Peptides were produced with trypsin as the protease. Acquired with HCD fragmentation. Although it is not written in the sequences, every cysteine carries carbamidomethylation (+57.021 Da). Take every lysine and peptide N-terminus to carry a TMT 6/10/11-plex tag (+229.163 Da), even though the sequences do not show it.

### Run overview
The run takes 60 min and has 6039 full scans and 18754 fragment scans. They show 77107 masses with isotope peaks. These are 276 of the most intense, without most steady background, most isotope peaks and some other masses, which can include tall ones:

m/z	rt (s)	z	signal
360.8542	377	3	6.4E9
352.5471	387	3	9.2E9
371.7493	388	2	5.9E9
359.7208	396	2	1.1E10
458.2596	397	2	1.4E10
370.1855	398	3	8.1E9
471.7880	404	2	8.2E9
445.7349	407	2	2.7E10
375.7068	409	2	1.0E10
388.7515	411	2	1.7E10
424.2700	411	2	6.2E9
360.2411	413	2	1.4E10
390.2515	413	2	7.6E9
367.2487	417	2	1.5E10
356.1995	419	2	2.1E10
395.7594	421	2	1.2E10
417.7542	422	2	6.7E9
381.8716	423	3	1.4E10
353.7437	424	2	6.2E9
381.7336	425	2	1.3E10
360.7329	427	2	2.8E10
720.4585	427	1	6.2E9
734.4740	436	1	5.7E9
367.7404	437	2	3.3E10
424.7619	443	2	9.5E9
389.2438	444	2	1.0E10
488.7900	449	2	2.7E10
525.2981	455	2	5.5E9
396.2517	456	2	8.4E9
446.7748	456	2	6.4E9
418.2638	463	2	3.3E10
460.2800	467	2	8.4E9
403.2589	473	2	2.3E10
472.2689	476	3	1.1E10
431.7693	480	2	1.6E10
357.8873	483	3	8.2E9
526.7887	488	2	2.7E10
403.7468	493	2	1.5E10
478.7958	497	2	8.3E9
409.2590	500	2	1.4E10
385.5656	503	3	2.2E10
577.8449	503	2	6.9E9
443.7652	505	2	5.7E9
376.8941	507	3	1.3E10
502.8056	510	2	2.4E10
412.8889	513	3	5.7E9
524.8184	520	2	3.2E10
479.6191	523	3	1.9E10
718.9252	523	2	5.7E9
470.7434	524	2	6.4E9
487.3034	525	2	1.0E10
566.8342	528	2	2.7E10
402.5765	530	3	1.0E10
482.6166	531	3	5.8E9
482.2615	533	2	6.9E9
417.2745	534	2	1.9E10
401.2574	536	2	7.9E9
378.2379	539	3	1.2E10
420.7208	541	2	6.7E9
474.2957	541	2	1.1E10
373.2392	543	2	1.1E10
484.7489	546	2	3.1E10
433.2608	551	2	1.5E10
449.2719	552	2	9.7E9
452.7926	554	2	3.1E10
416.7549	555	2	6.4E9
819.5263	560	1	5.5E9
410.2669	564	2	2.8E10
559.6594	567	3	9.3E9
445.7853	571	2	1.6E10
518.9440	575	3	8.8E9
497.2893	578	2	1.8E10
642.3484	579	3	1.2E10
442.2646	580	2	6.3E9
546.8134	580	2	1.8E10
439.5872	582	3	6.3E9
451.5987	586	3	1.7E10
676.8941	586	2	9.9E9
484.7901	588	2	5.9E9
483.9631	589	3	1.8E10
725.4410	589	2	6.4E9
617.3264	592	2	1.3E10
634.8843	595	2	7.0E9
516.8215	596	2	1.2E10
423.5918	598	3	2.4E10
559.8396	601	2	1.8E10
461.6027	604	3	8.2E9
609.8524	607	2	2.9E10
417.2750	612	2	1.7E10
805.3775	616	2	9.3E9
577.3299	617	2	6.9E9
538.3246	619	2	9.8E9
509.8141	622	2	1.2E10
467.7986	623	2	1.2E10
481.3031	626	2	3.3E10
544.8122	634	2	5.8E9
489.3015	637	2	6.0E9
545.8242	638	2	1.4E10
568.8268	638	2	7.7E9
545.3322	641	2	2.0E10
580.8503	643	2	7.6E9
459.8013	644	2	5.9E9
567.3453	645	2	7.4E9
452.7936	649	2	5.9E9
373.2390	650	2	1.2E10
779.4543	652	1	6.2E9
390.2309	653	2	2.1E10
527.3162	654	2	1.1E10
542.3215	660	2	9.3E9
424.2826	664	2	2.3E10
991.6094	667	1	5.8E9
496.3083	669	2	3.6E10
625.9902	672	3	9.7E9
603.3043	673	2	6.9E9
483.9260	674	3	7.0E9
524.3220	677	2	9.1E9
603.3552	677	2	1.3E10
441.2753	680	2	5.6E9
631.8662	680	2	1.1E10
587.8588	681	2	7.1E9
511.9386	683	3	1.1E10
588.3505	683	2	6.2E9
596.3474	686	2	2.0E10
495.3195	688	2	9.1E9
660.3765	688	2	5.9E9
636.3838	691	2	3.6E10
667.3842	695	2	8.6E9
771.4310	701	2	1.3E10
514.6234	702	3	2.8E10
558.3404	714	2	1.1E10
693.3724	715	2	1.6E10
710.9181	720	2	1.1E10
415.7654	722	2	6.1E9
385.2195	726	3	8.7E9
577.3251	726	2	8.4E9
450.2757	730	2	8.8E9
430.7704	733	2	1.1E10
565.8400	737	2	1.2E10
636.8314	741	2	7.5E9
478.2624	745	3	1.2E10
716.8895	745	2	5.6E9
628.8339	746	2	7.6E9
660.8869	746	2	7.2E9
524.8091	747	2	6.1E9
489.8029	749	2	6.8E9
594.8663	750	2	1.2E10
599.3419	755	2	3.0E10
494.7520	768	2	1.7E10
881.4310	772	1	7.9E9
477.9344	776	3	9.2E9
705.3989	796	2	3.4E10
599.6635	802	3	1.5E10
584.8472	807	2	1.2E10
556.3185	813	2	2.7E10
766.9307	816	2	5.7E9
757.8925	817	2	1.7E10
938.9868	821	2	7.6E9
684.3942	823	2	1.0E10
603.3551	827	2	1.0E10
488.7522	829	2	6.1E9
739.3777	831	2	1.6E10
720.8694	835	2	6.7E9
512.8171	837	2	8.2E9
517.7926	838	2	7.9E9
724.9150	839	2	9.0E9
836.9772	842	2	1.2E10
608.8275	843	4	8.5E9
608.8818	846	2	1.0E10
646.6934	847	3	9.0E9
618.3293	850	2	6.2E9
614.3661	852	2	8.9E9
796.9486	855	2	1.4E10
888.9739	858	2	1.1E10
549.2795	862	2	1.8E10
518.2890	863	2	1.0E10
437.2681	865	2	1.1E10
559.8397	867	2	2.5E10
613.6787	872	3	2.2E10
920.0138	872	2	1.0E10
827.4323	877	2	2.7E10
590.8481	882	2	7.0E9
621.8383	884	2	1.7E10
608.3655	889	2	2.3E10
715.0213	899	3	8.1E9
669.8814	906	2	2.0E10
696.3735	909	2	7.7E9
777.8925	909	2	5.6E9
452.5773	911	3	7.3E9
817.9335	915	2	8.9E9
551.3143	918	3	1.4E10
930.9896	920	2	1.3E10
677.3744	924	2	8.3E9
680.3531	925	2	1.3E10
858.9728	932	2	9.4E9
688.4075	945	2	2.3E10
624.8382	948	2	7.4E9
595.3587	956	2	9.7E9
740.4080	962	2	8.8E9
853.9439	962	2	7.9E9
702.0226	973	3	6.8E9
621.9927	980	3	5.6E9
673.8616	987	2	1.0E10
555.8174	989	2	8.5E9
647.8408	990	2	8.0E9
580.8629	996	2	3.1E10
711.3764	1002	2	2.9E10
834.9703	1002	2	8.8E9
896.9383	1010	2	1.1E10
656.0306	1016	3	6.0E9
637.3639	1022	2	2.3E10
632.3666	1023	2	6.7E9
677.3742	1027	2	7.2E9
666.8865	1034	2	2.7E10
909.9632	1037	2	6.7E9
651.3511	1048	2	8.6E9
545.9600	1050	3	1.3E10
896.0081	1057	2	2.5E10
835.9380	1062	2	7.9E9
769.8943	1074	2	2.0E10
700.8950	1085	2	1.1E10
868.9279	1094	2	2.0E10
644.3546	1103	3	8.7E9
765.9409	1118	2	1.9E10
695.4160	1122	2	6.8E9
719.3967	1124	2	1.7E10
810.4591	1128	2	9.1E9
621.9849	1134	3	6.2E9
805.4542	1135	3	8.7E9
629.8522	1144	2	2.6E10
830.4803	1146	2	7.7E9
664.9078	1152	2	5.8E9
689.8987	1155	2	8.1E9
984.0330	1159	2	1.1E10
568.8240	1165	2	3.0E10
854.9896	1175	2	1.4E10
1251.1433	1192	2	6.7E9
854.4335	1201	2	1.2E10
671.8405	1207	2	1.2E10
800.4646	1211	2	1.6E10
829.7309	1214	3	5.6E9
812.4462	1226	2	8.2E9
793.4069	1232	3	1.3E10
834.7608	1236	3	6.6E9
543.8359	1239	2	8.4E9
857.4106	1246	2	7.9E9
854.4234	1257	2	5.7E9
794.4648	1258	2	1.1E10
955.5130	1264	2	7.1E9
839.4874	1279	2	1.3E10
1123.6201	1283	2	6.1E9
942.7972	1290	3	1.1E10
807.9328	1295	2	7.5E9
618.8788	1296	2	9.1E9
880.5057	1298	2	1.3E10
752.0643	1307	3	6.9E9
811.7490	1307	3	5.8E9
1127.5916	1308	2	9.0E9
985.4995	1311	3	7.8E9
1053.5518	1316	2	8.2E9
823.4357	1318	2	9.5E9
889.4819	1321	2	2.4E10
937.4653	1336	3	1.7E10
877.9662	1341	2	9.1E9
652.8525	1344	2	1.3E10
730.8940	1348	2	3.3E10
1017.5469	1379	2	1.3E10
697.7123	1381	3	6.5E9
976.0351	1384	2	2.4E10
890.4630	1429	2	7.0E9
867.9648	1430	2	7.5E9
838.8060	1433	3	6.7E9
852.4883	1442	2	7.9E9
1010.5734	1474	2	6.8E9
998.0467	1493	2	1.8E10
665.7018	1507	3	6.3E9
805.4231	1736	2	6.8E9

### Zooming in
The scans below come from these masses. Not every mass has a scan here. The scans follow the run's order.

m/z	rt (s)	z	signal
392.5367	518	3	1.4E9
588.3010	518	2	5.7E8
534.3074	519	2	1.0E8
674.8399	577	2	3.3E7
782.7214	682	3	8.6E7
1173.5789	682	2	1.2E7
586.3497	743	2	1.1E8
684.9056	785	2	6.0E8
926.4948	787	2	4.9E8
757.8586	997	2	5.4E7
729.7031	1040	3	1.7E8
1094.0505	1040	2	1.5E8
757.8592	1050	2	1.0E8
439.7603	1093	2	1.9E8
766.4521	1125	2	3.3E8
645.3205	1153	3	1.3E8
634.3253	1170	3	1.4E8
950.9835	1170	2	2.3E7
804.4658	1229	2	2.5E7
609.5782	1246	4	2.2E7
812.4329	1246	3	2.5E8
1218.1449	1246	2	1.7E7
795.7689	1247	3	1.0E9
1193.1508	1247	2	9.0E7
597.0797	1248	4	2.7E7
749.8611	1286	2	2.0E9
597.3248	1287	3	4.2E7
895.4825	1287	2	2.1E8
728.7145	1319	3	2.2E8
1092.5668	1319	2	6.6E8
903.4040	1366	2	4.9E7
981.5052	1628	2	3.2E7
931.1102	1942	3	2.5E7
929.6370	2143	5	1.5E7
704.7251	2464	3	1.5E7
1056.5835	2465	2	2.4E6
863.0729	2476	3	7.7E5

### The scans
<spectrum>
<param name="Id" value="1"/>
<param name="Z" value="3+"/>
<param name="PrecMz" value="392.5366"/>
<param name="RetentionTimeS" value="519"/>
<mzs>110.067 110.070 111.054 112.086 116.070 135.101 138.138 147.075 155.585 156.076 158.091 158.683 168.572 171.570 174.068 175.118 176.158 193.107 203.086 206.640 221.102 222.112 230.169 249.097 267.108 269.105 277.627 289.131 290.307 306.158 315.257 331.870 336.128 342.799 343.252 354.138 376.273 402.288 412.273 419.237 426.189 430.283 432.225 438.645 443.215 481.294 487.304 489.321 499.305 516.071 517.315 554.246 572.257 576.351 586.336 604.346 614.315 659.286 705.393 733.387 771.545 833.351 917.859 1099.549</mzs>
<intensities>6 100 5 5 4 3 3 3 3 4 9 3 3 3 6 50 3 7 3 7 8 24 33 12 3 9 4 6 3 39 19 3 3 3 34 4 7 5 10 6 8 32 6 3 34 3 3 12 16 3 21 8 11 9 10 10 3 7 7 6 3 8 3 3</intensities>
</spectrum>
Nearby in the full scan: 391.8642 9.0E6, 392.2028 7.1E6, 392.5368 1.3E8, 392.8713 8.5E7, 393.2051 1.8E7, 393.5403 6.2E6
Suggested sequence: ISSSEHMR
Probability: 99%
Fragment assignments: Imm-H at 110.070; y1 at 175.118; y2 at 306.158; y3 at 443.215; b1 at 343.252; cleaved tag at 230.169; b2 at 430.283; y3²⁺ at 222.112; b3 at 517.315; a1 at 315.257; b3-H2O at 499.305; a3 at 489.321; EH-H2O internal at 249.097; y4 at 572.257; b4 at 604.346; b2-H2O at 412.273; b4-H2O at 586.336; a4 at 576.351; y1-NH3 at 158.091; HM internal at 269.105; y3-NH3 at 426.189; y7 at 833.351; y4-H2O at 554.246; a5 at 705.393; y5 at 659.286; b5 at 733.387; y2-NH3 at 289.131; a2 at 402.288; Imm-R-NH3 at 112.086; SEH internal at 354.138; y4-H2O²⁺ at 277.627; EH internal at 267.108; SEH-H2O internal at 336.128

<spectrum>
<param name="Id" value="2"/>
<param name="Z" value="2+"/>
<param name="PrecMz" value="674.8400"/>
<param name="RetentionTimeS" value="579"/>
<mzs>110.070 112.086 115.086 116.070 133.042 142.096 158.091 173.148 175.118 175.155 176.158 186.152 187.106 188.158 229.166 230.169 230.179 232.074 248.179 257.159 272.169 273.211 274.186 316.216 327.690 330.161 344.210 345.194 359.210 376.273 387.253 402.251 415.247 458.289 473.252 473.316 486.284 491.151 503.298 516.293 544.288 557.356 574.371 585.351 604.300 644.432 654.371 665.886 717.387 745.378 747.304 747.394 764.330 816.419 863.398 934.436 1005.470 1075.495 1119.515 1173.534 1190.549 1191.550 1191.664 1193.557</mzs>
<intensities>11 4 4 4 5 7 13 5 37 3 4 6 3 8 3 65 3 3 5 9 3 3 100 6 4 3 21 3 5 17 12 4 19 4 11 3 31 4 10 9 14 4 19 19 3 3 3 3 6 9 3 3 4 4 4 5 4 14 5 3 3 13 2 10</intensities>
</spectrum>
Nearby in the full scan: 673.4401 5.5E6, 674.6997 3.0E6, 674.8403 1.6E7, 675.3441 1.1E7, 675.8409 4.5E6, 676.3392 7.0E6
Suggested sequence: NAAVCAGSDVR
Probability: 99%
Fragment assignments: y2 at 274.186; cleaved tag at 230.169; y1 at 175.118; b3 at 486.284; b1 at 344.210; b4 at 585.351; b2 at 415.247; b9 at 1075.495; y1-NH3 at 158.091; a2 at 387.253; y2-NH3 at 257.159; b5 at 745.378; a5 at 717.387; a1 at 316.216; Imm-C(cam) at 133.042; y9 at 934.436; y7 at 764.330; y10 at 1005.470; b6 at 816.419; y8 at 863.398; a4 at 557.356; a3 at 458.289; Imm-R-NH3 at 112.086; y6 at 604.300; CA internal at 232.074; y7-NH3 at 747.304

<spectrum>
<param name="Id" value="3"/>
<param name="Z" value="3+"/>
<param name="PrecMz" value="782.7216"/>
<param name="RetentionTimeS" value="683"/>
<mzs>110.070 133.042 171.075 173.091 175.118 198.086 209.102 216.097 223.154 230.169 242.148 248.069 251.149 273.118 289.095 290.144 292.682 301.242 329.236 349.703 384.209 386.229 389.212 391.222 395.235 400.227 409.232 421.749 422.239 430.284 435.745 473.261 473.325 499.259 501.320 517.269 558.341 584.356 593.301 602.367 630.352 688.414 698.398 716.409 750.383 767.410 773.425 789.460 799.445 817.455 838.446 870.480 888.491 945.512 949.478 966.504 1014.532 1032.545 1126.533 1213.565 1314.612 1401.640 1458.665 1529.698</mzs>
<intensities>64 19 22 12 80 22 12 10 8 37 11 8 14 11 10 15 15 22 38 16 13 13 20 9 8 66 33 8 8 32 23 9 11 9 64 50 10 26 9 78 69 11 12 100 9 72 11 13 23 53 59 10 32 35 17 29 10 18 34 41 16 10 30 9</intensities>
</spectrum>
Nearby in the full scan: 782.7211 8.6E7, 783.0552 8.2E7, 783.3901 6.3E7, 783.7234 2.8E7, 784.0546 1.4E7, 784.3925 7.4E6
Suggested sequence: VTATNTAGSTSCQAHLQVDR
Probability: 99%
Fragment assignments: b5 at 716.409; y1 at 175.118; b4 at 602.367; y6 at 767.410; y5 at 630.352; b3 at 501.320; Imm-H at 110.070; y7 at 838.446; b6 at 817.455; y4 at 517.269; y10 at 1213.565; b1 at 329.236; cleaved tag at 230.169; b8 at 945.512; y9 at 1126.533; b7 at 888.491; b2 at 430.284; y13 at 1458.665; y8 at 966.504; b4-H2O at 584.356; b6-H2O at 799.445; TN-H2O internal at 198.086; a1 at 301.242; y3 at 389.212; Imm-C(cam) at 133.042; b9 at 1032.545; y8-NH3 at 949.478; y11 at 1314.612; y2 at 290.144; HL internal at 251.149; a6 at 789.460; y6²⁺ at 384.209; TA internal at 173.091; b5-H2O at 698.398; AH internal at 209.102; y2-NH3 at 273.118; a5 at 688.414; a3 at 473.325; LQ internal at 242.148; b9-H2O at 1014.532; CQ internal at 289.095; y12 at 1401.640; b7-H2O at 870.480; TN internal at 216.097; y14 at 1529.698; y4-H2O at 499.259; y6-NH3 at 750.383; HL-CO internal at 223.154; SC internal at 248.069

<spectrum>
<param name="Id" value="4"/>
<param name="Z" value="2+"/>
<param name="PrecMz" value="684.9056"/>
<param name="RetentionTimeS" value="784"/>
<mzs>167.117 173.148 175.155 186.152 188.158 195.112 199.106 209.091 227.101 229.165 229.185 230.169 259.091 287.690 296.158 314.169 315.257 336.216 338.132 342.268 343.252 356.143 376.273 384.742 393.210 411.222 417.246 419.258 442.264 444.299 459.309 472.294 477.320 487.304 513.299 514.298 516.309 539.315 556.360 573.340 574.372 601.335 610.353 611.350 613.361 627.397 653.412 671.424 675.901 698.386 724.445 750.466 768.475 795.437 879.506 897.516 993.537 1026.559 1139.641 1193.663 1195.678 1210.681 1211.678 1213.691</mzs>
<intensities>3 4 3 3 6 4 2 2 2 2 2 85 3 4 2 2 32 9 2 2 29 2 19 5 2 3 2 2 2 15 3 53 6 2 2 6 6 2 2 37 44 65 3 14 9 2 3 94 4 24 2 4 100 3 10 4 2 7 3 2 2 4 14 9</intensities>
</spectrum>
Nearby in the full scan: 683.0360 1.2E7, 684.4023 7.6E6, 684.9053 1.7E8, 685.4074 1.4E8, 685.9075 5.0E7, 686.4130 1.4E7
Suggested sequence: IEEPPPTK
Probability: 99%
Fragment assignments: y5 at 768.475; y4 at 671.424; cleaved tag at 230.169; b3 at 601.335; b2 at 472.294; y3 at 574.372; a3 at 573.340; a1 at 315.257; b1 at 343.252; b4 at 698.386; y1 at 376.273; a2 at 444.299; y6-H2O at 879.506; y4²⁺ at 336.216; y7 at 1026.559; y2 at 477.320; y5²⁺ at 384.742; precursor-H2O²⁺ at 675.901; y6 at 897.516; PP internal at 195.112; y5-H2O at 750.466; EE internal at 259.091; y4-H2O at 653.412; y2-H2O at 459.309; b5 at 795.437; PP-CO internal at 167.117; PPT internal at 296.158; PPPT internal at 393.210; EP internal at 227.101; y3-H2O at 556.360; EEP internal at 356.143; PT internal at 199.106; b7 at 993.537; EP-H2O internal at 209.091; EEP-H2O internal at 338.132

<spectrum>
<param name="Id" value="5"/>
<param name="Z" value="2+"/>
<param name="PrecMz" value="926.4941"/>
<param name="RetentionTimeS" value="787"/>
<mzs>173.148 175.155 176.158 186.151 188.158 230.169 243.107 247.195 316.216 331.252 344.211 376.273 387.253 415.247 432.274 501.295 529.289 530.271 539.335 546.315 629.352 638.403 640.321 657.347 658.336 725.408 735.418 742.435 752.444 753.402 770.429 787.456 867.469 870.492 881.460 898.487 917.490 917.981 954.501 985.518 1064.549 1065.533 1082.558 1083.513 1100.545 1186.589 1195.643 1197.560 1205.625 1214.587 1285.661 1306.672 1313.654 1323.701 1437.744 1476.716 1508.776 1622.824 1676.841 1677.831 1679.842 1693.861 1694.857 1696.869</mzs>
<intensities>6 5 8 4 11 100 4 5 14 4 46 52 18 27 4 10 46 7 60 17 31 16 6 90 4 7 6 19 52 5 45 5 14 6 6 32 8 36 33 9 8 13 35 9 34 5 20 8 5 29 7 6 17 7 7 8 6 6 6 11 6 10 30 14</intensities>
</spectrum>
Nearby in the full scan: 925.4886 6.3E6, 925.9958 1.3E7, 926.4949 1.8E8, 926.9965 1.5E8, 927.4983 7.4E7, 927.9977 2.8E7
Suggested sequence: NANQIQSDNVYK
Probability: 99%
Fragment assignments: cleaved tag at 230.169; b4 at 657.347; y2 at 539.335; y1 at 376.273; y4 at 752.444; b3 at 529.289; b1 at 344.211; b5 at 770.429; precursor-NH3²⁺ at 917.981; y7 at 1082.558; b8 at 1100.545; y6 at 954.501; b6 at 898.487; a4 at 629.352; b9 at 1214.587; b2 at 415.247; y8 at 1195.643; a5 at 742.435; a2 at 387.253; b10 at 1313.654; y3 at 638.403; a1 at 316.216; y5 at 867.469; y7-NH3 at 1065.533; a3 at 501.295; b8-NH3 at 1083.513; b7 at 985.518; b9-NH3 at 1197.560; y7-H2O at 1064.549; precursor-H2O²⁺ at 917.490; b11 at 1476.716; a10 at 1285.661; y10 at 1437.744; y9 at 1323.701; b4-NH3 at 640.321; a6 at 870.492; b6-NH3 at 881.460; y4-NH3 at 735.418; y11 at 1508.776; y9-NH3 at 1306.672; b5-NH3 at 753.402; a9 at 1186.589; NQ internal at 243.107

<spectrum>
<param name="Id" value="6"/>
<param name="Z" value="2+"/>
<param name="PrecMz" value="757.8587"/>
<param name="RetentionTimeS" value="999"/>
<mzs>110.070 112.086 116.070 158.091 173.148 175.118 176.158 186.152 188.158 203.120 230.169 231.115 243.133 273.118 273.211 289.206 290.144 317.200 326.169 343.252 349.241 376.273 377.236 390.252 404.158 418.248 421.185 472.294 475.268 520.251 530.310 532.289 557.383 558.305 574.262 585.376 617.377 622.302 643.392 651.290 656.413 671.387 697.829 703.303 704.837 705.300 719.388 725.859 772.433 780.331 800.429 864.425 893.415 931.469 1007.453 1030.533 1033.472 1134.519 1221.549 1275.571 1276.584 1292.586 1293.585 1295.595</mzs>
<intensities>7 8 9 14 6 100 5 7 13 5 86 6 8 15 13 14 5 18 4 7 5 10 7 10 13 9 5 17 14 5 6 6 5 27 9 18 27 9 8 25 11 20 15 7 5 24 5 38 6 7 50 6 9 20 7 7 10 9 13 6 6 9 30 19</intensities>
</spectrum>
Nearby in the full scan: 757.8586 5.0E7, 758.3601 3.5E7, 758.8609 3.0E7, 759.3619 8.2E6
Suggested sequence: STGM(ox)IEMVMDR
Probability: 99%
Fragment assignments: y1 at 175.118; cleaved tag at 230.169; b6-CH4SO at 800.429; precursor-CH4SO²⁺ at 725.859; b4-CH4SO at 558.305; y5 at 651.290; b5-CH4SO at 671.387; b7-CH4SO at 931.469; b1 at 317.200; y2-NH3 at 273.118; y1-NH3 at 158.091; b3 at 475.268; a1 at 289.206; y3-NH3 at 404.158; y9-CH4SO at 1033.472; a2 at 390.252; b4 at 622.302; y7 at 893.415; y10-CH4SO at 1134.519; b2 at 418.248; Imm-R-NH3 at 112.086; y6 at 780.331; b8-CH4SO at 1030.533; b6 at 864.425; y2 at 290.144; y3 at 421.185; y4 at 520.251

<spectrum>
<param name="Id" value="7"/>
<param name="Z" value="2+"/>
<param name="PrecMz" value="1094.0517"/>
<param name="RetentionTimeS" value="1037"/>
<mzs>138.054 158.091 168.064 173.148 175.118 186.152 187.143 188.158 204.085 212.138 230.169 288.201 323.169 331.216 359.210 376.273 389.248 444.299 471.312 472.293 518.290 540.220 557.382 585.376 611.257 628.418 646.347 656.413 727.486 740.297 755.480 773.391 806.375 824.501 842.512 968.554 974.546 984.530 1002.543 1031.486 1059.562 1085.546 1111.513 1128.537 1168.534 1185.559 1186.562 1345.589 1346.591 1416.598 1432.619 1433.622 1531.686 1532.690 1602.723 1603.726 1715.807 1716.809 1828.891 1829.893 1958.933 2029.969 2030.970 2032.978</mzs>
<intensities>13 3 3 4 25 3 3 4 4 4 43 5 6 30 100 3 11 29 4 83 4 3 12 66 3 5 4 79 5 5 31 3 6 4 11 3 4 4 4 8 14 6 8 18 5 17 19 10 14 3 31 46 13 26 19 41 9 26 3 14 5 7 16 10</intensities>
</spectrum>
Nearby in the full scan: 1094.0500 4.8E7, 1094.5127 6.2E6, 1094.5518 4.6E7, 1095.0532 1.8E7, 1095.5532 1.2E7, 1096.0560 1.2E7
Suggested sequence: EIIAVSCGPPQCQETIR
Probability: 99%
Fragment assignments: b1 at 359.210; b2 at 472.293; b4 at 656.413; b3 at 585.376; y12 M+1 at 1433.622; cleaved tag at 230.169; b5 at 755.480; y12 at 1432.619; a1 at 331.216; a2 at 444.299; y1 at 175.118; y14 at 1602.723; y10 M+1 at 1186.562; y9 at 1128.537; y10 at 1185.559; b8 at 1059.562; y11 M+1 at 1346.591; y13 at 1531.686; a3 at 557.382; y3 at 389.248; b6 at 842.512; y11 at 1345.589; y15 at 1715.807; y9-NH3 at 1111.513; y8 at 1031.486; precursor-NH3²⁺ at 1085.546; PPQ internal at 323.169; y6 at 806.375; a4 at 628.418; a5 at 727.486; PPQCQE internal at 740.297; y10-NH3 at 1168.534; y2 at 288.201; y5 at 646.347; b7-H2O at 984.530; a7 at 974.546; b6-H2O at 824.501; y4 at 518.290; b7 at 1002.543; y1-NH3 at 158.091; PPQCQ internal at 611.257; y16 at 1828.891

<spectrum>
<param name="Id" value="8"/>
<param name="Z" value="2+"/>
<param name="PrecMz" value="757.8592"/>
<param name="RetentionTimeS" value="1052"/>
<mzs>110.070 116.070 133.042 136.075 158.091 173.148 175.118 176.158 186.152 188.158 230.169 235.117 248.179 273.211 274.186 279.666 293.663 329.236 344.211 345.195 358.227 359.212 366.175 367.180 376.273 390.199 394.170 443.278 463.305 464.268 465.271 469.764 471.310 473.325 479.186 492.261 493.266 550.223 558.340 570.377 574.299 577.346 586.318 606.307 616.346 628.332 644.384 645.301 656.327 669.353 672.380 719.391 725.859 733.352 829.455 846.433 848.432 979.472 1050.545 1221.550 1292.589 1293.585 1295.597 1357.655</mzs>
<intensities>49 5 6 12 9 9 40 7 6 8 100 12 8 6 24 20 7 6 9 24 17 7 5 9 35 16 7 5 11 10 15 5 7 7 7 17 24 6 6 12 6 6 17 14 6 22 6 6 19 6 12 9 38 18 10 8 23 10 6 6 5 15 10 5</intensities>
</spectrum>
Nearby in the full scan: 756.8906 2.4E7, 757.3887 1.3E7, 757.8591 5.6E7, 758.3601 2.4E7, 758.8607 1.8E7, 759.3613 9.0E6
Suggested sequence: STGMIEMVM(ox)DR
Probability: 80%
Other candidates: STGMIEM(ox)VMDR (5%)
The fragments leave the site open.
Fragment assignments for the leading candidate: cleaved tag at 230.169; y1 at 175.118; precursor-CH4SO²⁺ at 725.859; b6 at 848.432; b4 at 606.307; b7 at 979.472; b5 at 719.391; y1-NH3 at 158.091

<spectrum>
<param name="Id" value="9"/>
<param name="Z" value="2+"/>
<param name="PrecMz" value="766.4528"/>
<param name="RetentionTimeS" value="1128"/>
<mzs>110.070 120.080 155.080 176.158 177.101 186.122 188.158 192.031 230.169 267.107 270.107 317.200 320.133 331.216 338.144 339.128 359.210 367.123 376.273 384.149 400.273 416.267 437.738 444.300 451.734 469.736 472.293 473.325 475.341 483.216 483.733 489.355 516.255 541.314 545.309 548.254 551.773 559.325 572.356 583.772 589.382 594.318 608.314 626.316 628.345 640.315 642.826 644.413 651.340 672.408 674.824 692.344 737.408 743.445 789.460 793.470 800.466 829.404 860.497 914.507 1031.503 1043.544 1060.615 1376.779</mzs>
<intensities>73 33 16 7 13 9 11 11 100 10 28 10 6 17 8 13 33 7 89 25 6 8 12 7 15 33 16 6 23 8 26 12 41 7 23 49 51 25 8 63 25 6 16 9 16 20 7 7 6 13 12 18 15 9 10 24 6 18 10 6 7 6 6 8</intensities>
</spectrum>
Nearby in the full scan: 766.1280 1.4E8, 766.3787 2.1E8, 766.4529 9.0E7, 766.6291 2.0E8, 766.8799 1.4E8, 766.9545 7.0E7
Suggested sequence: ELSLAGNELK
Probability: 99%
Fragment assignments: cleaved tag at 230.169; y1 at 376.273; b1 at 359.210; b3 at 559.325; a1 at 331.216; b2 at 472.293; b4 at 672.408; y2 at 489.355; y5 at 789.460; y6 at 860.497; b5 at 743.445; a4 at 644.413; a2 at 444.300; b3-H2O at 541.314; b7 at 914.507; b8 at 1043.544; b6 at 800.466; y8 at 1060.615

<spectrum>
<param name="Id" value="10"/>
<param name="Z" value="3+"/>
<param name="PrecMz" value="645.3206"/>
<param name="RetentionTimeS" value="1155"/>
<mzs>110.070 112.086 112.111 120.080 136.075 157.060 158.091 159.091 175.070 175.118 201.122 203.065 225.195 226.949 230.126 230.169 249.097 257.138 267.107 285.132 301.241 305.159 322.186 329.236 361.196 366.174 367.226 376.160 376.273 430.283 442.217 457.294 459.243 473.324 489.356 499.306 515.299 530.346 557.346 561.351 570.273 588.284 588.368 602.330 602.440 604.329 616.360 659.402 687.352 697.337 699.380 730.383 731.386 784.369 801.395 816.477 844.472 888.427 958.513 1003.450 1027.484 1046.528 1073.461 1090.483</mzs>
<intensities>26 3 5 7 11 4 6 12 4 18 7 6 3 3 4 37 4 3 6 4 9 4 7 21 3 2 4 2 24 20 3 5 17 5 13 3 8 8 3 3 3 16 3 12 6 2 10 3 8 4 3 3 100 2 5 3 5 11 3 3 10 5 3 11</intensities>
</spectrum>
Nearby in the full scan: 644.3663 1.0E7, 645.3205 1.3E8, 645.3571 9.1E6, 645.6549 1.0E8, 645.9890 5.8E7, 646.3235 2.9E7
Suggested sequence: VTWDISDSNVEHFR
Probability: 99%
Fragment assignments: b4 at 731.386; cleaved tag at 230.169; Imm-H at 110.070; b1 at 329.236; b2 at 430.283; y1 at 175.118; y3 at 459.243; y4 at 588.284; Imm-W at 159.091; y7 at 888.427; y9 at 1090.483; b3 at 616.360; a1 at 301.241; y5 at 687.352; y2 at 322.186; IS internal at 201.122; Imm-F at 120.080; y1-NH3 at 158.091; EH internal at 267.107; SD internal at 203.065; b7 at 1046.528; b5 at 844.472; y6 at 801.395; EH-H2O internal at 249.097; y3²⁺ at 230.126; HF internal at 285.132; y2-NH3 at 305.159; SD-CO internal at 175.070; a3 at 588.368; y3-NH3 at 442.217; y8 at 1003.450; Imm-R-NH3 at 112.086; y9-NH3 at 1073.461; HF-CO internal at 257.138; a5 at 816.477; y4-H2O at 570.273; y6-NH3 at 784.369; VEH internal at 366.174

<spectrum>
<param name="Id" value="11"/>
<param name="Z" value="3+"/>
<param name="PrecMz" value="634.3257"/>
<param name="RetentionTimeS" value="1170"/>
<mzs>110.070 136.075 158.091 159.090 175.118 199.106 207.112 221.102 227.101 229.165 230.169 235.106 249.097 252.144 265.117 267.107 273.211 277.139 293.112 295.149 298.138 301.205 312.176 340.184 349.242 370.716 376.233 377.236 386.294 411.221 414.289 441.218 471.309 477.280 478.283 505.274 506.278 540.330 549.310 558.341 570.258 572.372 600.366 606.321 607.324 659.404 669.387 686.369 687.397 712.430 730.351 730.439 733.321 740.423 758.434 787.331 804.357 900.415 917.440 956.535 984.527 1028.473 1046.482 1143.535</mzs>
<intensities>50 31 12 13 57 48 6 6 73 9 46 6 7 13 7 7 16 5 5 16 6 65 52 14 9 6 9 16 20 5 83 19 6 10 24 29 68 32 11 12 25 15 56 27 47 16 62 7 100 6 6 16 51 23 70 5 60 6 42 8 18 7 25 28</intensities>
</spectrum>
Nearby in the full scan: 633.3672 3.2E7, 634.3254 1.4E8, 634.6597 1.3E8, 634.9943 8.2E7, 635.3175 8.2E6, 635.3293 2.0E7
Suggested sequence: AIWSAPELAYEEHR
Probability: 99%
Fragment assignments: b4 at 687.397; b2 at 414.289; PE internal at 227.101; b5 at 758.434; b1 at 301.205; b4-H2O at 669.387; y6 at 804.357; y1 at 175.118; b3 at 600.366; y2 at 312.176; y5 at 733.321; Imm-H at 110.070; PE-CO internal at 199.106; cleaved tag at 230.169; y7 at 917.440; Imm-Y at 136.075; y9 at 1143.535; y4 at 570.258; y8 at 1046.482; b5-H2O at 740.423; a2 at 386.294; y3 at 441.218; b7 at 984.527; y2-NH3 at 295.149; a1 at 273.211; a4 at 659.404; a5 at 730.439; a3 at 572.372; PEL internal at 340.184; Imm-W at 159.090; y1-NH3 at 158.091; a7 at 956.535; y8-H2O at 1028.473; EH internal at 267.107; YE-CO internal at 265.117; EH-H2O internal at 249.097; APE internal at 298.138; AY-CO internal at 207.112; AY internal at 235.106; y7-NH3 at 900.415; YE internal at 293.112; y6-NH3 at 787.331; APEL internal at 411.221

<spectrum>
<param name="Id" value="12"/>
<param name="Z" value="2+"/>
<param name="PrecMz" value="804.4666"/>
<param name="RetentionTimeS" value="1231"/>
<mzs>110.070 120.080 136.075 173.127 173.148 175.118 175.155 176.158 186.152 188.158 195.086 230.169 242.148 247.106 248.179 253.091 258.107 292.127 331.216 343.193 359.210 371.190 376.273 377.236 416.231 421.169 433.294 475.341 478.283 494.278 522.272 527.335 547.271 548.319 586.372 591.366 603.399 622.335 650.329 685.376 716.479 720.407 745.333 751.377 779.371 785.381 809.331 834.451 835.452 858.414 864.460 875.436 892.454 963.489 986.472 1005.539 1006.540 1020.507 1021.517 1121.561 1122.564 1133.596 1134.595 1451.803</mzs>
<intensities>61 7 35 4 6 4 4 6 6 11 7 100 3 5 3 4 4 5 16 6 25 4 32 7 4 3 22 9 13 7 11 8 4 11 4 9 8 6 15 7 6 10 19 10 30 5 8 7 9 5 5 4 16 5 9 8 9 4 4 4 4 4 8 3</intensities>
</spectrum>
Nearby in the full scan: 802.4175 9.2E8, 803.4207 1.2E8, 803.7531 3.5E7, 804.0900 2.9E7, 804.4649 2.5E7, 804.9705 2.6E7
Suggested sequence: EYQELLQVK
Probability: 99%
Fragment assignments: cleaved tag at 230.169; Imm-Y at 136.075; y1 at 376.273; b4 at 779.371; b1 at 359.210; a1 at 331.216; b5 at 892.454; b3 at 650.329; b2 at 522.272; a4 at 751.377; b6 M+1 at 1006.540; y2 at 475.341; y3 at 603.399; b6 at 1005.539; a2 at 494.278; y4 at 716.479; a3 at 622.335; a5 at 864.460; b5-NH3 at 875.436; b7 at 1133.596; QEL internal at 371.190; y3-NH3 at 586.372; YQE internal at 421.169

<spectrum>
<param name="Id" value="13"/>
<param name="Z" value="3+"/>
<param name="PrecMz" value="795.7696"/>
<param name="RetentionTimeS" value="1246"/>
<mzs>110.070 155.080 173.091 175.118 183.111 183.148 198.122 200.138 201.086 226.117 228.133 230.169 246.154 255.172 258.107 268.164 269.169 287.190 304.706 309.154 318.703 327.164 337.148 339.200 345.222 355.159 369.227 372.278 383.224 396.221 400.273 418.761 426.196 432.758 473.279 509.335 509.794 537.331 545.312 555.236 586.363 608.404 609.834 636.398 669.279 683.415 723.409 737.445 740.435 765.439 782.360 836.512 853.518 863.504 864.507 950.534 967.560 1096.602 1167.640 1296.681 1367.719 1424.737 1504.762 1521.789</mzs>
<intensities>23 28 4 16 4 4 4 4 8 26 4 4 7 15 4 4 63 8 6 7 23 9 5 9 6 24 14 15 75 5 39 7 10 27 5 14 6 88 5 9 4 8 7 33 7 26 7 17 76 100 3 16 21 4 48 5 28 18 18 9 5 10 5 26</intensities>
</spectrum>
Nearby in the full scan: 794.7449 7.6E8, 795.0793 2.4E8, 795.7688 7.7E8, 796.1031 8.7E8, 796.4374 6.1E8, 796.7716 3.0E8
Suggested sequence: GIHVEVPGAEAENLGPLQVAR
Probability: 99%
Fragment assignments: b5 at 765.439; b3 at 537.331; y7 at 740.435; b5²⁺ at 383.224; b3²⁺ at 269.169; b6 at 864.507; b2 at 400.273; b4 at 636.398; y9 at 967.560; PG internal at 155.080; b6²⁺ at 432.758; y6 at 683.415; y15 at 1521.789; PGA internal at 226.117; PGAE internal at 355.159; b4²⁺ at 318.703; Imm-H at 110.070; y8 at 853.518; y10 at 1096.602; y11 at 1167.640; a5 at 737.445; a6 at 836.512; y1 at 175.118; a2 at 372.278; a3 at 509.335; PGAEA internal at 426.196; y14 at 1424.737; PLQ internal at 339.200; y12 at 1296.681; PGAEAE internal at 555.236; AE internal at 201.086; a4 at 608.404; b1 at 287.190; b10²⁺ at 609.834; y7-NH3 at 723.409; y2 at 246.154; b8²⁺ at 509.794; y3 at 345.222; y4 at 473.279; y9-NH3 at 950.534; GPLQ internal at 396.221; b9²⁺ at 545.312; y15-NH3 at 1504.762; y13 at 1367.719; cleaved tag at 230.169; NL-CO internal at 200.138; NL internal at 228.133; AE-CO internal at 173.091; y5 at 586.363; LGP internal at 268.164; GAE internal at 258.107

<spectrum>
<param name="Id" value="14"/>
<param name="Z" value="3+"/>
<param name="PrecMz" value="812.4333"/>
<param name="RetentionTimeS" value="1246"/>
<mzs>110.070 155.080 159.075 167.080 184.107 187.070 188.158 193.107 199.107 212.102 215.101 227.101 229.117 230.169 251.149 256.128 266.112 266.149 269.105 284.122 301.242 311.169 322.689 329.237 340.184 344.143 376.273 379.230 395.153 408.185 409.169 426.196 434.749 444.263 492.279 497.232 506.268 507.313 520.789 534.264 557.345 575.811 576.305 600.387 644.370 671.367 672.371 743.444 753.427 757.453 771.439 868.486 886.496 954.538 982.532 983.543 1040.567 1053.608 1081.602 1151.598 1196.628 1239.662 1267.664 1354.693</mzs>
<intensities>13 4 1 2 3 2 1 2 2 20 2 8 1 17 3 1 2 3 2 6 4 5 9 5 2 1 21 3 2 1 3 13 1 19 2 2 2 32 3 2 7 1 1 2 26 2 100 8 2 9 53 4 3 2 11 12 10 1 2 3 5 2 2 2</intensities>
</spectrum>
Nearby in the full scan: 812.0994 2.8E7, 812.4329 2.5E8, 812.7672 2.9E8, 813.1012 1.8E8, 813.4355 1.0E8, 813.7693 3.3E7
Suggested sequence: VDIDVPNVDAQGPELHMK
Probability: 99%
Fragment assignments: b4 at 672.371; b5 at 771.439; y2 at 507.313; y3 at 644.370; y1 at 376.273; PN internal at 212.102; b2 at 444.263; cleaved tag at 230.169; Imm-H at 110.070; DVPN internal at 426.196; y6 at 983.543; b7 at 982.532; y7 at 1040.567; y3²⁺ at 322.689; y4 at 757.453; a5 at 743.444; PE internal at 227.101; b3 at 557.345; GPE internal at 284.122; b1 at 329.237; VPN internal at 311.169; b9 at 1196.628; a1 at 301.242; GP internal at 155.080; b6 at 868.486; y7²⁺ at 520.789; PN-CO internal at 184.107; LH internal at 251.149; y4²⁺ at 379.230; y5 at 886.496; y8-NH3 at 1151.598; PE-CO internal at 199.107; PEL internal at 340.184; y9 at 1239.662; y6²⁺ at 492.279; b5-H2O at 753.427; DV internal at 215.101; PNVDA internal at 497.232; GPE-H2O internal at 266.112; HM internal at 269.105; a7 at 954.538; DA internal at 187.070; y10 at 1354.693; b8 at 1081.602; b10 at 1267.664; DA-CO internal at 159.075; y5-H2O²⁺ at 434.749; DID internal at 344.143; a8 at 1053.608; DI internal at 229.117; y8-NH3²⁺ at 576.305; y8-H2O²⁺ at 575.811

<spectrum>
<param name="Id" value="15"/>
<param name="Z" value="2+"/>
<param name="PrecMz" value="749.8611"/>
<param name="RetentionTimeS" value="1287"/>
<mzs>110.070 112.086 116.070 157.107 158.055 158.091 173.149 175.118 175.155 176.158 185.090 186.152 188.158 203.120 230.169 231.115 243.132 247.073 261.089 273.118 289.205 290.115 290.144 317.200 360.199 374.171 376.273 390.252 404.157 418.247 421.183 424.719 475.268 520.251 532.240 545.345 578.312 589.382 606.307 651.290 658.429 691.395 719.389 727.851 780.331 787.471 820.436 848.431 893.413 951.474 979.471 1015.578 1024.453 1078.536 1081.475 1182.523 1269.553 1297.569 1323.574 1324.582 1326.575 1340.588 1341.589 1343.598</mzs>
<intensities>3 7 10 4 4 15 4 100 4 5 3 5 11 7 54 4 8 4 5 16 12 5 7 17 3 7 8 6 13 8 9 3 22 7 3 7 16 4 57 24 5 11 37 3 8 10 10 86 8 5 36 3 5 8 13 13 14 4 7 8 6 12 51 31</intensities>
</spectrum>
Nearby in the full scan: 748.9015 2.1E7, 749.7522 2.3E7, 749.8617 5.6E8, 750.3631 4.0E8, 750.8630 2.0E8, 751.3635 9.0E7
Against scan 6, this peptide measures about 16.00 Da lighter. Recurring here: scan 6's b3, y1, y2, y3, y4, y5, y6 and y7. Shifted by that mass: that scan's b4 to 606.307, b6 to 848.431.
Suggested sequence: STGMIEMVMDR
Probability: 99%
Fragment assignments: y1 at 175.118; b6 at 848.431; b4 at 606.307; cleaved tag at 230.169; b5 at 719.389; b7 at 979.471; y5 at 651.290; b3 at 475.268; b1 at 317.200; a4 at 578.312; y2-NH3 at 273.118; y1-NH3 at 158.091; y10 at 1182.523; y3-NH3 at 404.157; y9 at 1081.475; a1 at 289.205; a5 at 691.395; a6 at 820.436; y3 at 421.183; y6 at 780.331; b8 at 1078.536; IE internal at 243.132; y7 at 893.413; b2 at 418.247; Imm-R-NH3 at 112.086; MIE internal at 374.171; y2 at 290.144; y4 at 520.251; MV-CO internal at 203.120; a2 at 390.252; a7 at 951.474; EM internal at 261.089; y8 at 1024.453; TGM internal at 290.115; MD internal at 247.073; MV internal at 231.115; y1-H2O at 157.107; y9-H2O²⁺ at 532.240

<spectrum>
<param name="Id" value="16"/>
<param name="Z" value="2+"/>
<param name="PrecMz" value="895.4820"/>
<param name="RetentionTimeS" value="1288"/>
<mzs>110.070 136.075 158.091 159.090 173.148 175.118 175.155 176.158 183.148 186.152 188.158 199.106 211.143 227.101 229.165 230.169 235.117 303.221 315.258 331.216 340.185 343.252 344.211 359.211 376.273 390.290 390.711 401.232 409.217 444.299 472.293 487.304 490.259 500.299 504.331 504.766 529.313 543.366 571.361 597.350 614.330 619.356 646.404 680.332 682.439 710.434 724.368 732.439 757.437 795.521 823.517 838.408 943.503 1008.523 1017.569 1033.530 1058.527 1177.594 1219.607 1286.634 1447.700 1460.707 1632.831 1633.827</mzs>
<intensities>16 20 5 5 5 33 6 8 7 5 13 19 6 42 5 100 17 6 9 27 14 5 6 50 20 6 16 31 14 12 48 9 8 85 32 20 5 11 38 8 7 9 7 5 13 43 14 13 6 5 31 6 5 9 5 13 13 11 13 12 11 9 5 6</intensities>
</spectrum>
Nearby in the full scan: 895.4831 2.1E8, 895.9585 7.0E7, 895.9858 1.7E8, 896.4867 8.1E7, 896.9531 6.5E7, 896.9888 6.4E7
Suggested sequence: ELVWGEDLDQK
Probability: 99%
Fragment assignments: cleaved tag at 230.169; b1 at 359.211; b2 at 472.293; b3 at 571.361; y2 at 504.331; a1 at 331.216; y1 at 376.273; y8 at 1219.607; y7 at 1033.530; b7 at 1058.527; y4 at 732.439; a2 at 444.299; b9 at 1286.634; a3 at 543.366; y2-NH3 at 487.304; y3 at 619.356; b4 at 757.437; Imm-W at 159.090; b6 at 943.503

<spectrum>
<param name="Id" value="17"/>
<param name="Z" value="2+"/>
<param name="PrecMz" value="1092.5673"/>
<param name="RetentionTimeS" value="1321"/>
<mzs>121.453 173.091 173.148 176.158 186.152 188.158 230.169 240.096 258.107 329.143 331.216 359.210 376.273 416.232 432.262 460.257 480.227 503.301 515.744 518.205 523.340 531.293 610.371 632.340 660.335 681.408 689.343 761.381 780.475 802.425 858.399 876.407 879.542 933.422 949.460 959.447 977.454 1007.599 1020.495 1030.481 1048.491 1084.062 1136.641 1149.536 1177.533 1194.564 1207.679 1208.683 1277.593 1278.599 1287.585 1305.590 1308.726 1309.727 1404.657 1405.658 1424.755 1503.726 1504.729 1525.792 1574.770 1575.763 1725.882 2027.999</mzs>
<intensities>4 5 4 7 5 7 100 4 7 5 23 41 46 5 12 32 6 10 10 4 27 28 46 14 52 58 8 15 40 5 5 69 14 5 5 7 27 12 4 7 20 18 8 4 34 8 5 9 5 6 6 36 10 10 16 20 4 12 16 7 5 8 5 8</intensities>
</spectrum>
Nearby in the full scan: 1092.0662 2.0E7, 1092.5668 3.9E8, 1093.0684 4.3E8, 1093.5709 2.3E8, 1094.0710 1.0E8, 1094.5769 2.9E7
Suggested sequence: ETAETDTAEQVVASFK
Probability: 99%
Fragment assignments: cleaved tag at 230.169; b6 at 876.407; y4 at 681.408; b4 at 660.335; y1 at 376.273; y3 at 610.371; b1 at 359.210; y5 at 780.475; b10 at 1305.590; b9 at 1177.533; b2 at 460.257; b3 at 531.293; y2 at 523.340; b7 at 977.454; a1 at 331.216; b8 at 1048.491; b11 M+1 at 1405.658; precursor-NH3²⁺ at 1084.062; b12 M+1 at 1504.729; b11 at 1404.657; b5 at 761.381; a4 at 632.340; y6 at 879.542; y7 at 1007.599; a2 at 432.262; b12 at 1503.726; a3 at 503.301; y10 M+1 at 1309.727; y10 at 1308.726; y8 at 1136.641; b13 M+1 at 1575.763; b8-H2O at 1030.481; EQ internal at 258.107; b7-H2O at 959.447; a10 M+1 at 1278.599; b10-H2O at 1287.585; a7 at 949.460; a10 at 1277.593; b6-H2O at 858.399; b13 at 1574.770; AEQ internal at 329.143; TA internal at 173.091; y9 at 1207.679; EQ-H2O internal at 240.096; a9 at 1149.536; a8 at 1020.495

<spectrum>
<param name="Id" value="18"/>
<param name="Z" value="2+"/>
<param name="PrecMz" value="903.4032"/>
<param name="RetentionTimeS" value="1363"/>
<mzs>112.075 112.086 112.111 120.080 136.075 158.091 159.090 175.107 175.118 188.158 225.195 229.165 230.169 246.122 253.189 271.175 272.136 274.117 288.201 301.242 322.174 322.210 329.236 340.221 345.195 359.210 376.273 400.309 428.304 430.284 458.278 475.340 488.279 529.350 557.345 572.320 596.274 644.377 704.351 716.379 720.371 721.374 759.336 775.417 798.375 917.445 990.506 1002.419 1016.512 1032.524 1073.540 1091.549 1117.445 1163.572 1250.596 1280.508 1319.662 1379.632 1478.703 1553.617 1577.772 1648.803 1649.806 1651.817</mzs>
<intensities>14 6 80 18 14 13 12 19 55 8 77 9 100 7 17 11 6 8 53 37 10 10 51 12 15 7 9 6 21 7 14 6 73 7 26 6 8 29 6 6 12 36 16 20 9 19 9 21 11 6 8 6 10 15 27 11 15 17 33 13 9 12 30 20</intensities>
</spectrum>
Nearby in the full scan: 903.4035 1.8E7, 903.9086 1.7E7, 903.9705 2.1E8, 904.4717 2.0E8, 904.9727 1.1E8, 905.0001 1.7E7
Suggested sequence: AAAEGSSNVFSM(ox)FDQ
Probability: 40%
Other candidates: other (60%)
Fragment assignments: cleaved tag at 230.169; b11 at 1250.596; b8 at 917.445; Imm-F at 120.080; b12-H2O at 1379.632; b10 at 1163.572; b9 at 1016.512; b6 at 716.379; b4 at 572.320

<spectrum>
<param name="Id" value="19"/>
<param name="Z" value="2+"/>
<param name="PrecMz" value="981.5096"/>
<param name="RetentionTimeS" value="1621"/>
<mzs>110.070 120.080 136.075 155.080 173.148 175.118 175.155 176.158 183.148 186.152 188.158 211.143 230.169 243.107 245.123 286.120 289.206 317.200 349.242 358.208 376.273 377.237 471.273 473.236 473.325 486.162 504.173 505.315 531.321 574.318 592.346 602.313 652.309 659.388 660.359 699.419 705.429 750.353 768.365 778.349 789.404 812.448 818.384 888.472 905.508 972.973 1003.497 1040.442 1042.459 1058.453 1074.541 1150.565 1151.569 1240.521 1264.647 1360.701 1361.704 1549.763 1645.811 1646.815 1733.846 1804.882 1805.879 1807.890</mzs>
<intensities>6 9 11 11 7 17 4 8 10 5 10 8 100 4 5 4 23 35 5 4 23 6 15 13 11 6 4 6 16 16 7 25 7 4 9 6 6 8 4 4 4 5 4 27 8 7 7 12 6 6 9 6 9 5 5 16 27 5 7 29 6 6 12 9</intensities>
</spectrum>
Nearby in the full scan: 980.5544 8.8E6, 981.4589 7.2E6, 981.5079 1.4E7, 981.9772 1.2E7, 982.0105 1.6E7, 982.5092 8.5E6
Suggested sequence: SPGMPLFDVEEGVLSR
Probability: 99%
Fragment assignments: cleaved tag at 230.169; b1 at 317.200; y8 at 888.472; b4 at 602.313; a1 at 289.206; y1 at 175.118; y5 at 531.321; a4 at 574.318; y12 at 1360.701; b3 at 471.273; PLFD internal at 473.236; Imm-F at 120.080; b8 at 1074.541; y6 at 660.359; y9 at 1003.497; y15 at 1645.811; y10 at 1150.565; b6 at 812.448; y2-NH3 at 245.123; y7 at 789.404; y3-NH3 at 358.208; PGM internal at 286.120

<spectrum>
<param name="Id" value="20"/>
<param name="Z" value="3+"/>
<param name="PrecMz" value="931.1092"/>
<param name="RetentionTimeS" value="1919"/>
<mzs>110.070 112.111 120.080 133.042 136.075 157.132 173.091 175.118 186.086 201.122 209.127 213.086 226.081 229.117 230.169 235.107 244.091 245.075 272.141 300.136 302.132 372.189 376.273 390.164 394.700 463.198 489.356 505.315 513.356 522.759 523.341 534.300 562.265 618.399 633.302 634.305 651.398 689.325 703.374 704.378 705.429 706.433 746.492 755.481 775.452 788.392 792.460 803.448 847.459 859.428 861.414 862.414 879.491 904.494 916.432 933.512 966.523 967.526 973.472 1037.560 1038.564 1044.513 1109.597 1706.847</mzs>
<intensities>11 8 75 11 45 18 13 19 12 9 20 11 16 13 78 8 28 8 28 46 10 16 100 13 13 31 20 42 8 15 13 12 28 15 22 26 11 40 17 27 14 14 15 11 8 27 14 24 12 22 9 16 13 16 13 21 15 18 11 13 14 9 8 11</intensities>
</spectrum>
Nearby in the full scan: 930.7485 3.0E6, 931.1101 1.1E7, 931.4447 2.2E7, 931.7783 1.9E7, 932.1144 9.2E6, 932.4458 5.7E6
Suggested sequence: unidentified

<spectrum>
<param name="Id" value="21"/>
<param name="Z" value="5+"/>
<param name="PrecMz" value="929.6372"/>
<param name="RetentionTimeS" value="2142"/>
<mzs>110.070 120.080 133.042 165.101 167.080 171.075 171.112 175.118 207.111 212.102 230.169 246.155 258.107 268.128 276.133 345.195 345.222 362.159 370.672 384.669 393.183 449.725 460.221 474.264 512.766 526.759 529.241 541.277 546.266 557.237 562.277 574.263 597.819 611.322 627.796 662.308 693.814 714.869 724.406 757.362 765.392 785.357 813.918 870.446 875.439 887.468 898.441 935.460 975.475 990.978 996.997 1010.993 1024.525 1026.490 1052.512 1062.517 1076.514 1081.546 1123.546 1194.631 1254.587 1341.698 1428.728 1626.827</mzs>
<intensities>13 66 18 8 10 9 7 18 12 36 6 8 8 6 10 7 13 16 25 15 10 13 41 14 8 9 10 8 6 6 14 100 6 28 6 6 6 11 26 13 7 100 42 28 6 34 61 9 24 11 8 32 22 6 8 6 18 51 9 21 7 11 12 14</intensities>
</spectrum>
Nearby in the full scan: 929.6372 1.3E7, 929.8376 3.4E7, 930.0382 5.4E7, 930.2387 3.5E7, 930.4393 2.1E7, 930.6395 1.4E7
Suggested sequence: DDNPNLPPFQRPEAEAMCTSFQENPTSFLGHYLHEVAR
Probability: 99%
Fragment assignments: b3 at 574.263; b5 at 785.357; Imm-F at 120.080; b6 at 898.441; y9 at 1081.546; y14²⁺ at 813.918; b2 at 460.221; NP internal at 212.102; y7 at 887.468; b16²⁺ at 1010.993; y7-NH3 at 870.446; y5 at 611.322; y6 at 724.406; b15²⁺ at 975.475; y8 at 1024.525; y10 at 1194.631; b17²⁺ at 1076.514; Imm-C(cam) at 133.042; y1 at 175.118; y4 at 474.264; y14 at 1626.827; a5 at 757.362; Imm-H at 110.070; y3 at 345.222; y12 at 1428.728; y12²⁺ at 714.869; y11 at 1341.698; y17-NH3²⁺ at 990.978; FQ internal at 276.133; y16²⁺ at 935.460; QE internal at 258.107; y2 at 246.155; y8²⁺ at 512.766; y9²⁺ at 541.277; LG internal at 171.112; b1 at 345.195; y13²⁺ at 765.392; a3 at 546.266; y10²⁺ at 597.819; b3-NH3 at 557.237; b13²⁺ at 875.439; cleaved tag at 230.169

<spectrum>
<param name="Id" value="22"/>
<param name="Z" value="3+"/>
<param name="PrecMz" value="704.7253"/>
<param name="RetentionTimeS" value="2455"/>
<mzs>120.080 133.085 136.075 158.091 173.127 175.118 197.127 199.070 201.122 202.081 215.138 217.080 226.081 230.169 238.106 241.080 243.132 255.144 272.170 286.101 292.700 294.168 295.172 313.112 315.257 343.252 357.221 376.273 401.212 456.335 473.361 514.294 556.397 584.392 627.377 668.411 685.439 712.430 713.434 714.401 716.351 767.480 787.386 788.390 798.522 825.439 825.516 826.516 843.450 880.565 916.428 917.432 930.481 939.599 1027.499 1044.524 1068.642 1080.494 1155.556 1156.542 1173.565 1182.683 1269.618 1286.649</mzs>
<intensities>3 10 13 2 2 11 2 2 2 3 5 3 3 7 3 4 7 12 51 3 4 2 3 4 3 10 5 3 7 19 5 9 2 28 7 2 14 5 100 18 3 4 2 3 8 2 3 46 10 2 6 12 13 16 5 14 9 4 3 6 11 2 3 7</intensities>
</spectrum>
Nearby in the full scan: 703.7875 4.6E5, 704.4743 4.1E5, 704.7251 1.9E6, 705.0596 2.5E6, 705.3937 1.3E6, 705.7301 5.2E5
Suggested sequence: LLQEILENSESLLEPR
Probability: 99%
Fragment assignments: b4 at 713.434; y2 at 272.170; b5 at 826.516; b3 at 584.392; b2 at 456.335; b6 at 939.599; y9 at 1044.524; a4 at 685.439; y8 at 930.481; y2-NH3 at 255.144; y1 at 175.118; y10 at 1173.565; b1 at 343.252; y7 at 843.450; y4 at 514.294; b7 at 1068.642; a5 at 798.522; cleaved tag at 230.169; EI internal at 243.132; y5 at 627.377; y11 at 1286.649; y3 at 401.212; y10-NH3 at 1156.542; y9-NH3 at 1027.499; EI-CO internal at 215.138; y10-H2O at 1155.556; y11-NH3 at 1269.618; NS internal at 202.081; SE internal at 217.080; a1 at 315.257; b8 at 1182.683; y1-NH3 at 158.091; y7-H2O at 825.439; SE-H2O internal at 199.070; SL-CO internal at 173.127; SL internal at 201.122; a3 at 556.397

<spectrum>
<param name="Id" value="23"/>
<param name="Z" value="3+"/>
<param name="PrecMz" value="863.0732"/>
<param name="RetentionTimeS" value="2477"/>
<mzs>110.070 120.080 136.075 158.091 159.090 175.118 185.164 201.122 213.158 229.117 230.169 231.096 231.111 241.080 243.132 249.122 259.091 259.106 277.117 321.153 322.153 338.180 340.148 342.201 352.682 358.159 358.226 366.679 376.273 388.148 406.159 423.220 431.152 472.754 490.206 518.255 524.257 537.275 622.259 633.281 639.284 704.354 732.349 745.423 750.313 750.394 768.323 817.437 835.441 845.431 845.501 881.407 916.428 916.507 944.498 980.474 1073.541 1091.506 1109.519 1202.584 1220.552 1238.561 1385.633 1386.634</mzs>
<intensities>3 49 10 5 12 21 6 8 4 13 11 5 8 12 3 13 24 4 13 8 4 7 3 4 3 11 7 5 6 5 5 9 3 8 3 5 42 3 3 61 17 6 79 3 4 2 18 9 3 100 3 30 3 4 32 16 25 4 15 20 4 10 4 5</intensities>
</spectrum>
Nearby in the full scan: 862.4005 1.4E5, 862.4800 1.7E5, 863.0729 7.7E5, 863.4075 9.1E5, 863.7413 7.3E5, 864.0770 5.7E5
Suggested sequence: QCDVLVEEFEEVIEDWYR
Probability: 99%
Fragment assignments: b5 at 845.431; b4 at 732.349; b3 at 633.281; Imm-F at 120.080; y3 at 524.257; b6 at 944.498; y6 at 881.407; b7 at 1073.541; EE internal at 259.091; y1 at 175.118; b8 at 1202.584; y5 at 768.323; y4 at 639.284; y7 at 980.474; y8 at 1109.519; EF internal at 277.117; EF-CO internal at 249.122; VE internal at 229.117; EE-H2O internal at 241.080; Imm-W at 159.090; VEE internal at 358.159; cleaved tag at 230.169; Imm-Y at 136.075; y9 at 1238.561; a5 at 817.437; y2-NH3 at 321.153; VE-CO internal at 201.122; y2 at 338.180; b1 at 358.226; VL-CO internal at 185.164; a4 at 704.354; EEF internal at 406.159; b2 at 518.255; y1-NH3 at 158.091; EE-CO internal at 231.096; y10 M+1 at 1386.634; EEF-H2O internal at 388.148; y8-H2O at 1091.506; y10 at 1385.633; a6 at 916.507; EF-H2O internal at 259.106; y5-H2O at 750.313; LVE internal at 342.201; y9-H2O at 1220.552; VL internal at 213.158; VEE-H2O internal at 340.148; EDW internal at 431.152; IE internal at 243.132; y4-NH3 at 622.259

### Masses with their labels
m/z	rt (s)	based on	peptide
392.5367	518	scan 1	ISSSEHMR
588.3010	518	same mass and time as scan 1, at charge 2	ISSSEHMR
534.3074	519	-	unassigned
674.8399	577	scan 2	NAAVCAGSDVR
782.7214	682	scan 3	VTATNTAGSTSCQAHLQVDR
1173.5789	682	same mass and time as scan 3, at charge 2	VTATNTAGSTSCQAHLQVDR
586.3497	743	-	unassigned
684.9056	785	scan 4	IEEPPPTK
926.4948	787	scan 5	NANQIQSDNVYK
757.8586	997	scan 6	STGM(ox)IEMVMDR
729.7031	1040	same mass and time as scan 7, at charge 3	EIIAVSCGPPQCQETIR
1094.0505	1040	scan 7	EIIAVSCGPPQCQETIR
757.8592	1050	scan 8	STGMIEMVM(ox)DR (site uncertain)
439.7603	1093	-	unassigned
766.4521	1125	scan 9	ELSLAGNELK
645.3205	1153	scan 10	VTWDISDSNVEHFR
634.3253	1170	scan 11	AIWSAPELAYEEHR
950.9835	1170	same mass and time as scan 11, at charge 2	AIWSAPELAYEEHR
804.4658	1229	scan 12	EYQELLQVK
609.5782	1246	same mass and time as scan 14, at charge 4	VDIDVPNVDAQGPELHMK
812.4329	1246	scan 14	VDIDVPNVDAQGPELHMK
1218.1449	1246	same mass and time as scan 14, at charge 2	VDIDVPNVDAQGPELHMK
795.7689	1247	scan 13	GIHVEVPGAEAENLGPLQVAR
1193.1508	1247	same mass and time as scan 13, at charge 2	GIHVEVPGAEAENLGPLQVAR
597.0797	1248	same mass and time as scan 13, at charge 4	GIHVEVPGAEAENLGPLQVAR
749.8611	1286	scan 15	STGMIEMVMDR
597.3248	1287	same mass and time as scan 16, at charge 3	ELVWGEDLDQK
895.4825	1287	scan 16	ELVWGEDLDQK
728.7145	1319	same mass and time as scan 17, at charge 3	ETAETDTAEQVVASFK
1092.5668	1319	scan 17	ETAETDTAEQVVASFK
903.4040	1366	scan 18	AAAEGSSNVFSM(ox)FDQ (only a guess)
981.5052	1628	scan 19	SPGMPLFDVEEGVLSR
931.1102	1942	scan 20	unassigned
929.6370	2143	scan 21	DDNPNLPPFQRPEAEAMCTSFQENPTSFLGHYLHEVAR
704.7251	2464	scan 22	LLQEILENSESLLEPR
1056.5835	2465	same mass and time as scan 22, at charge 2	LLQEILENSESLLEPR
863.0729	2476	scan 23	QCDVLVEEFEEVIEDWYR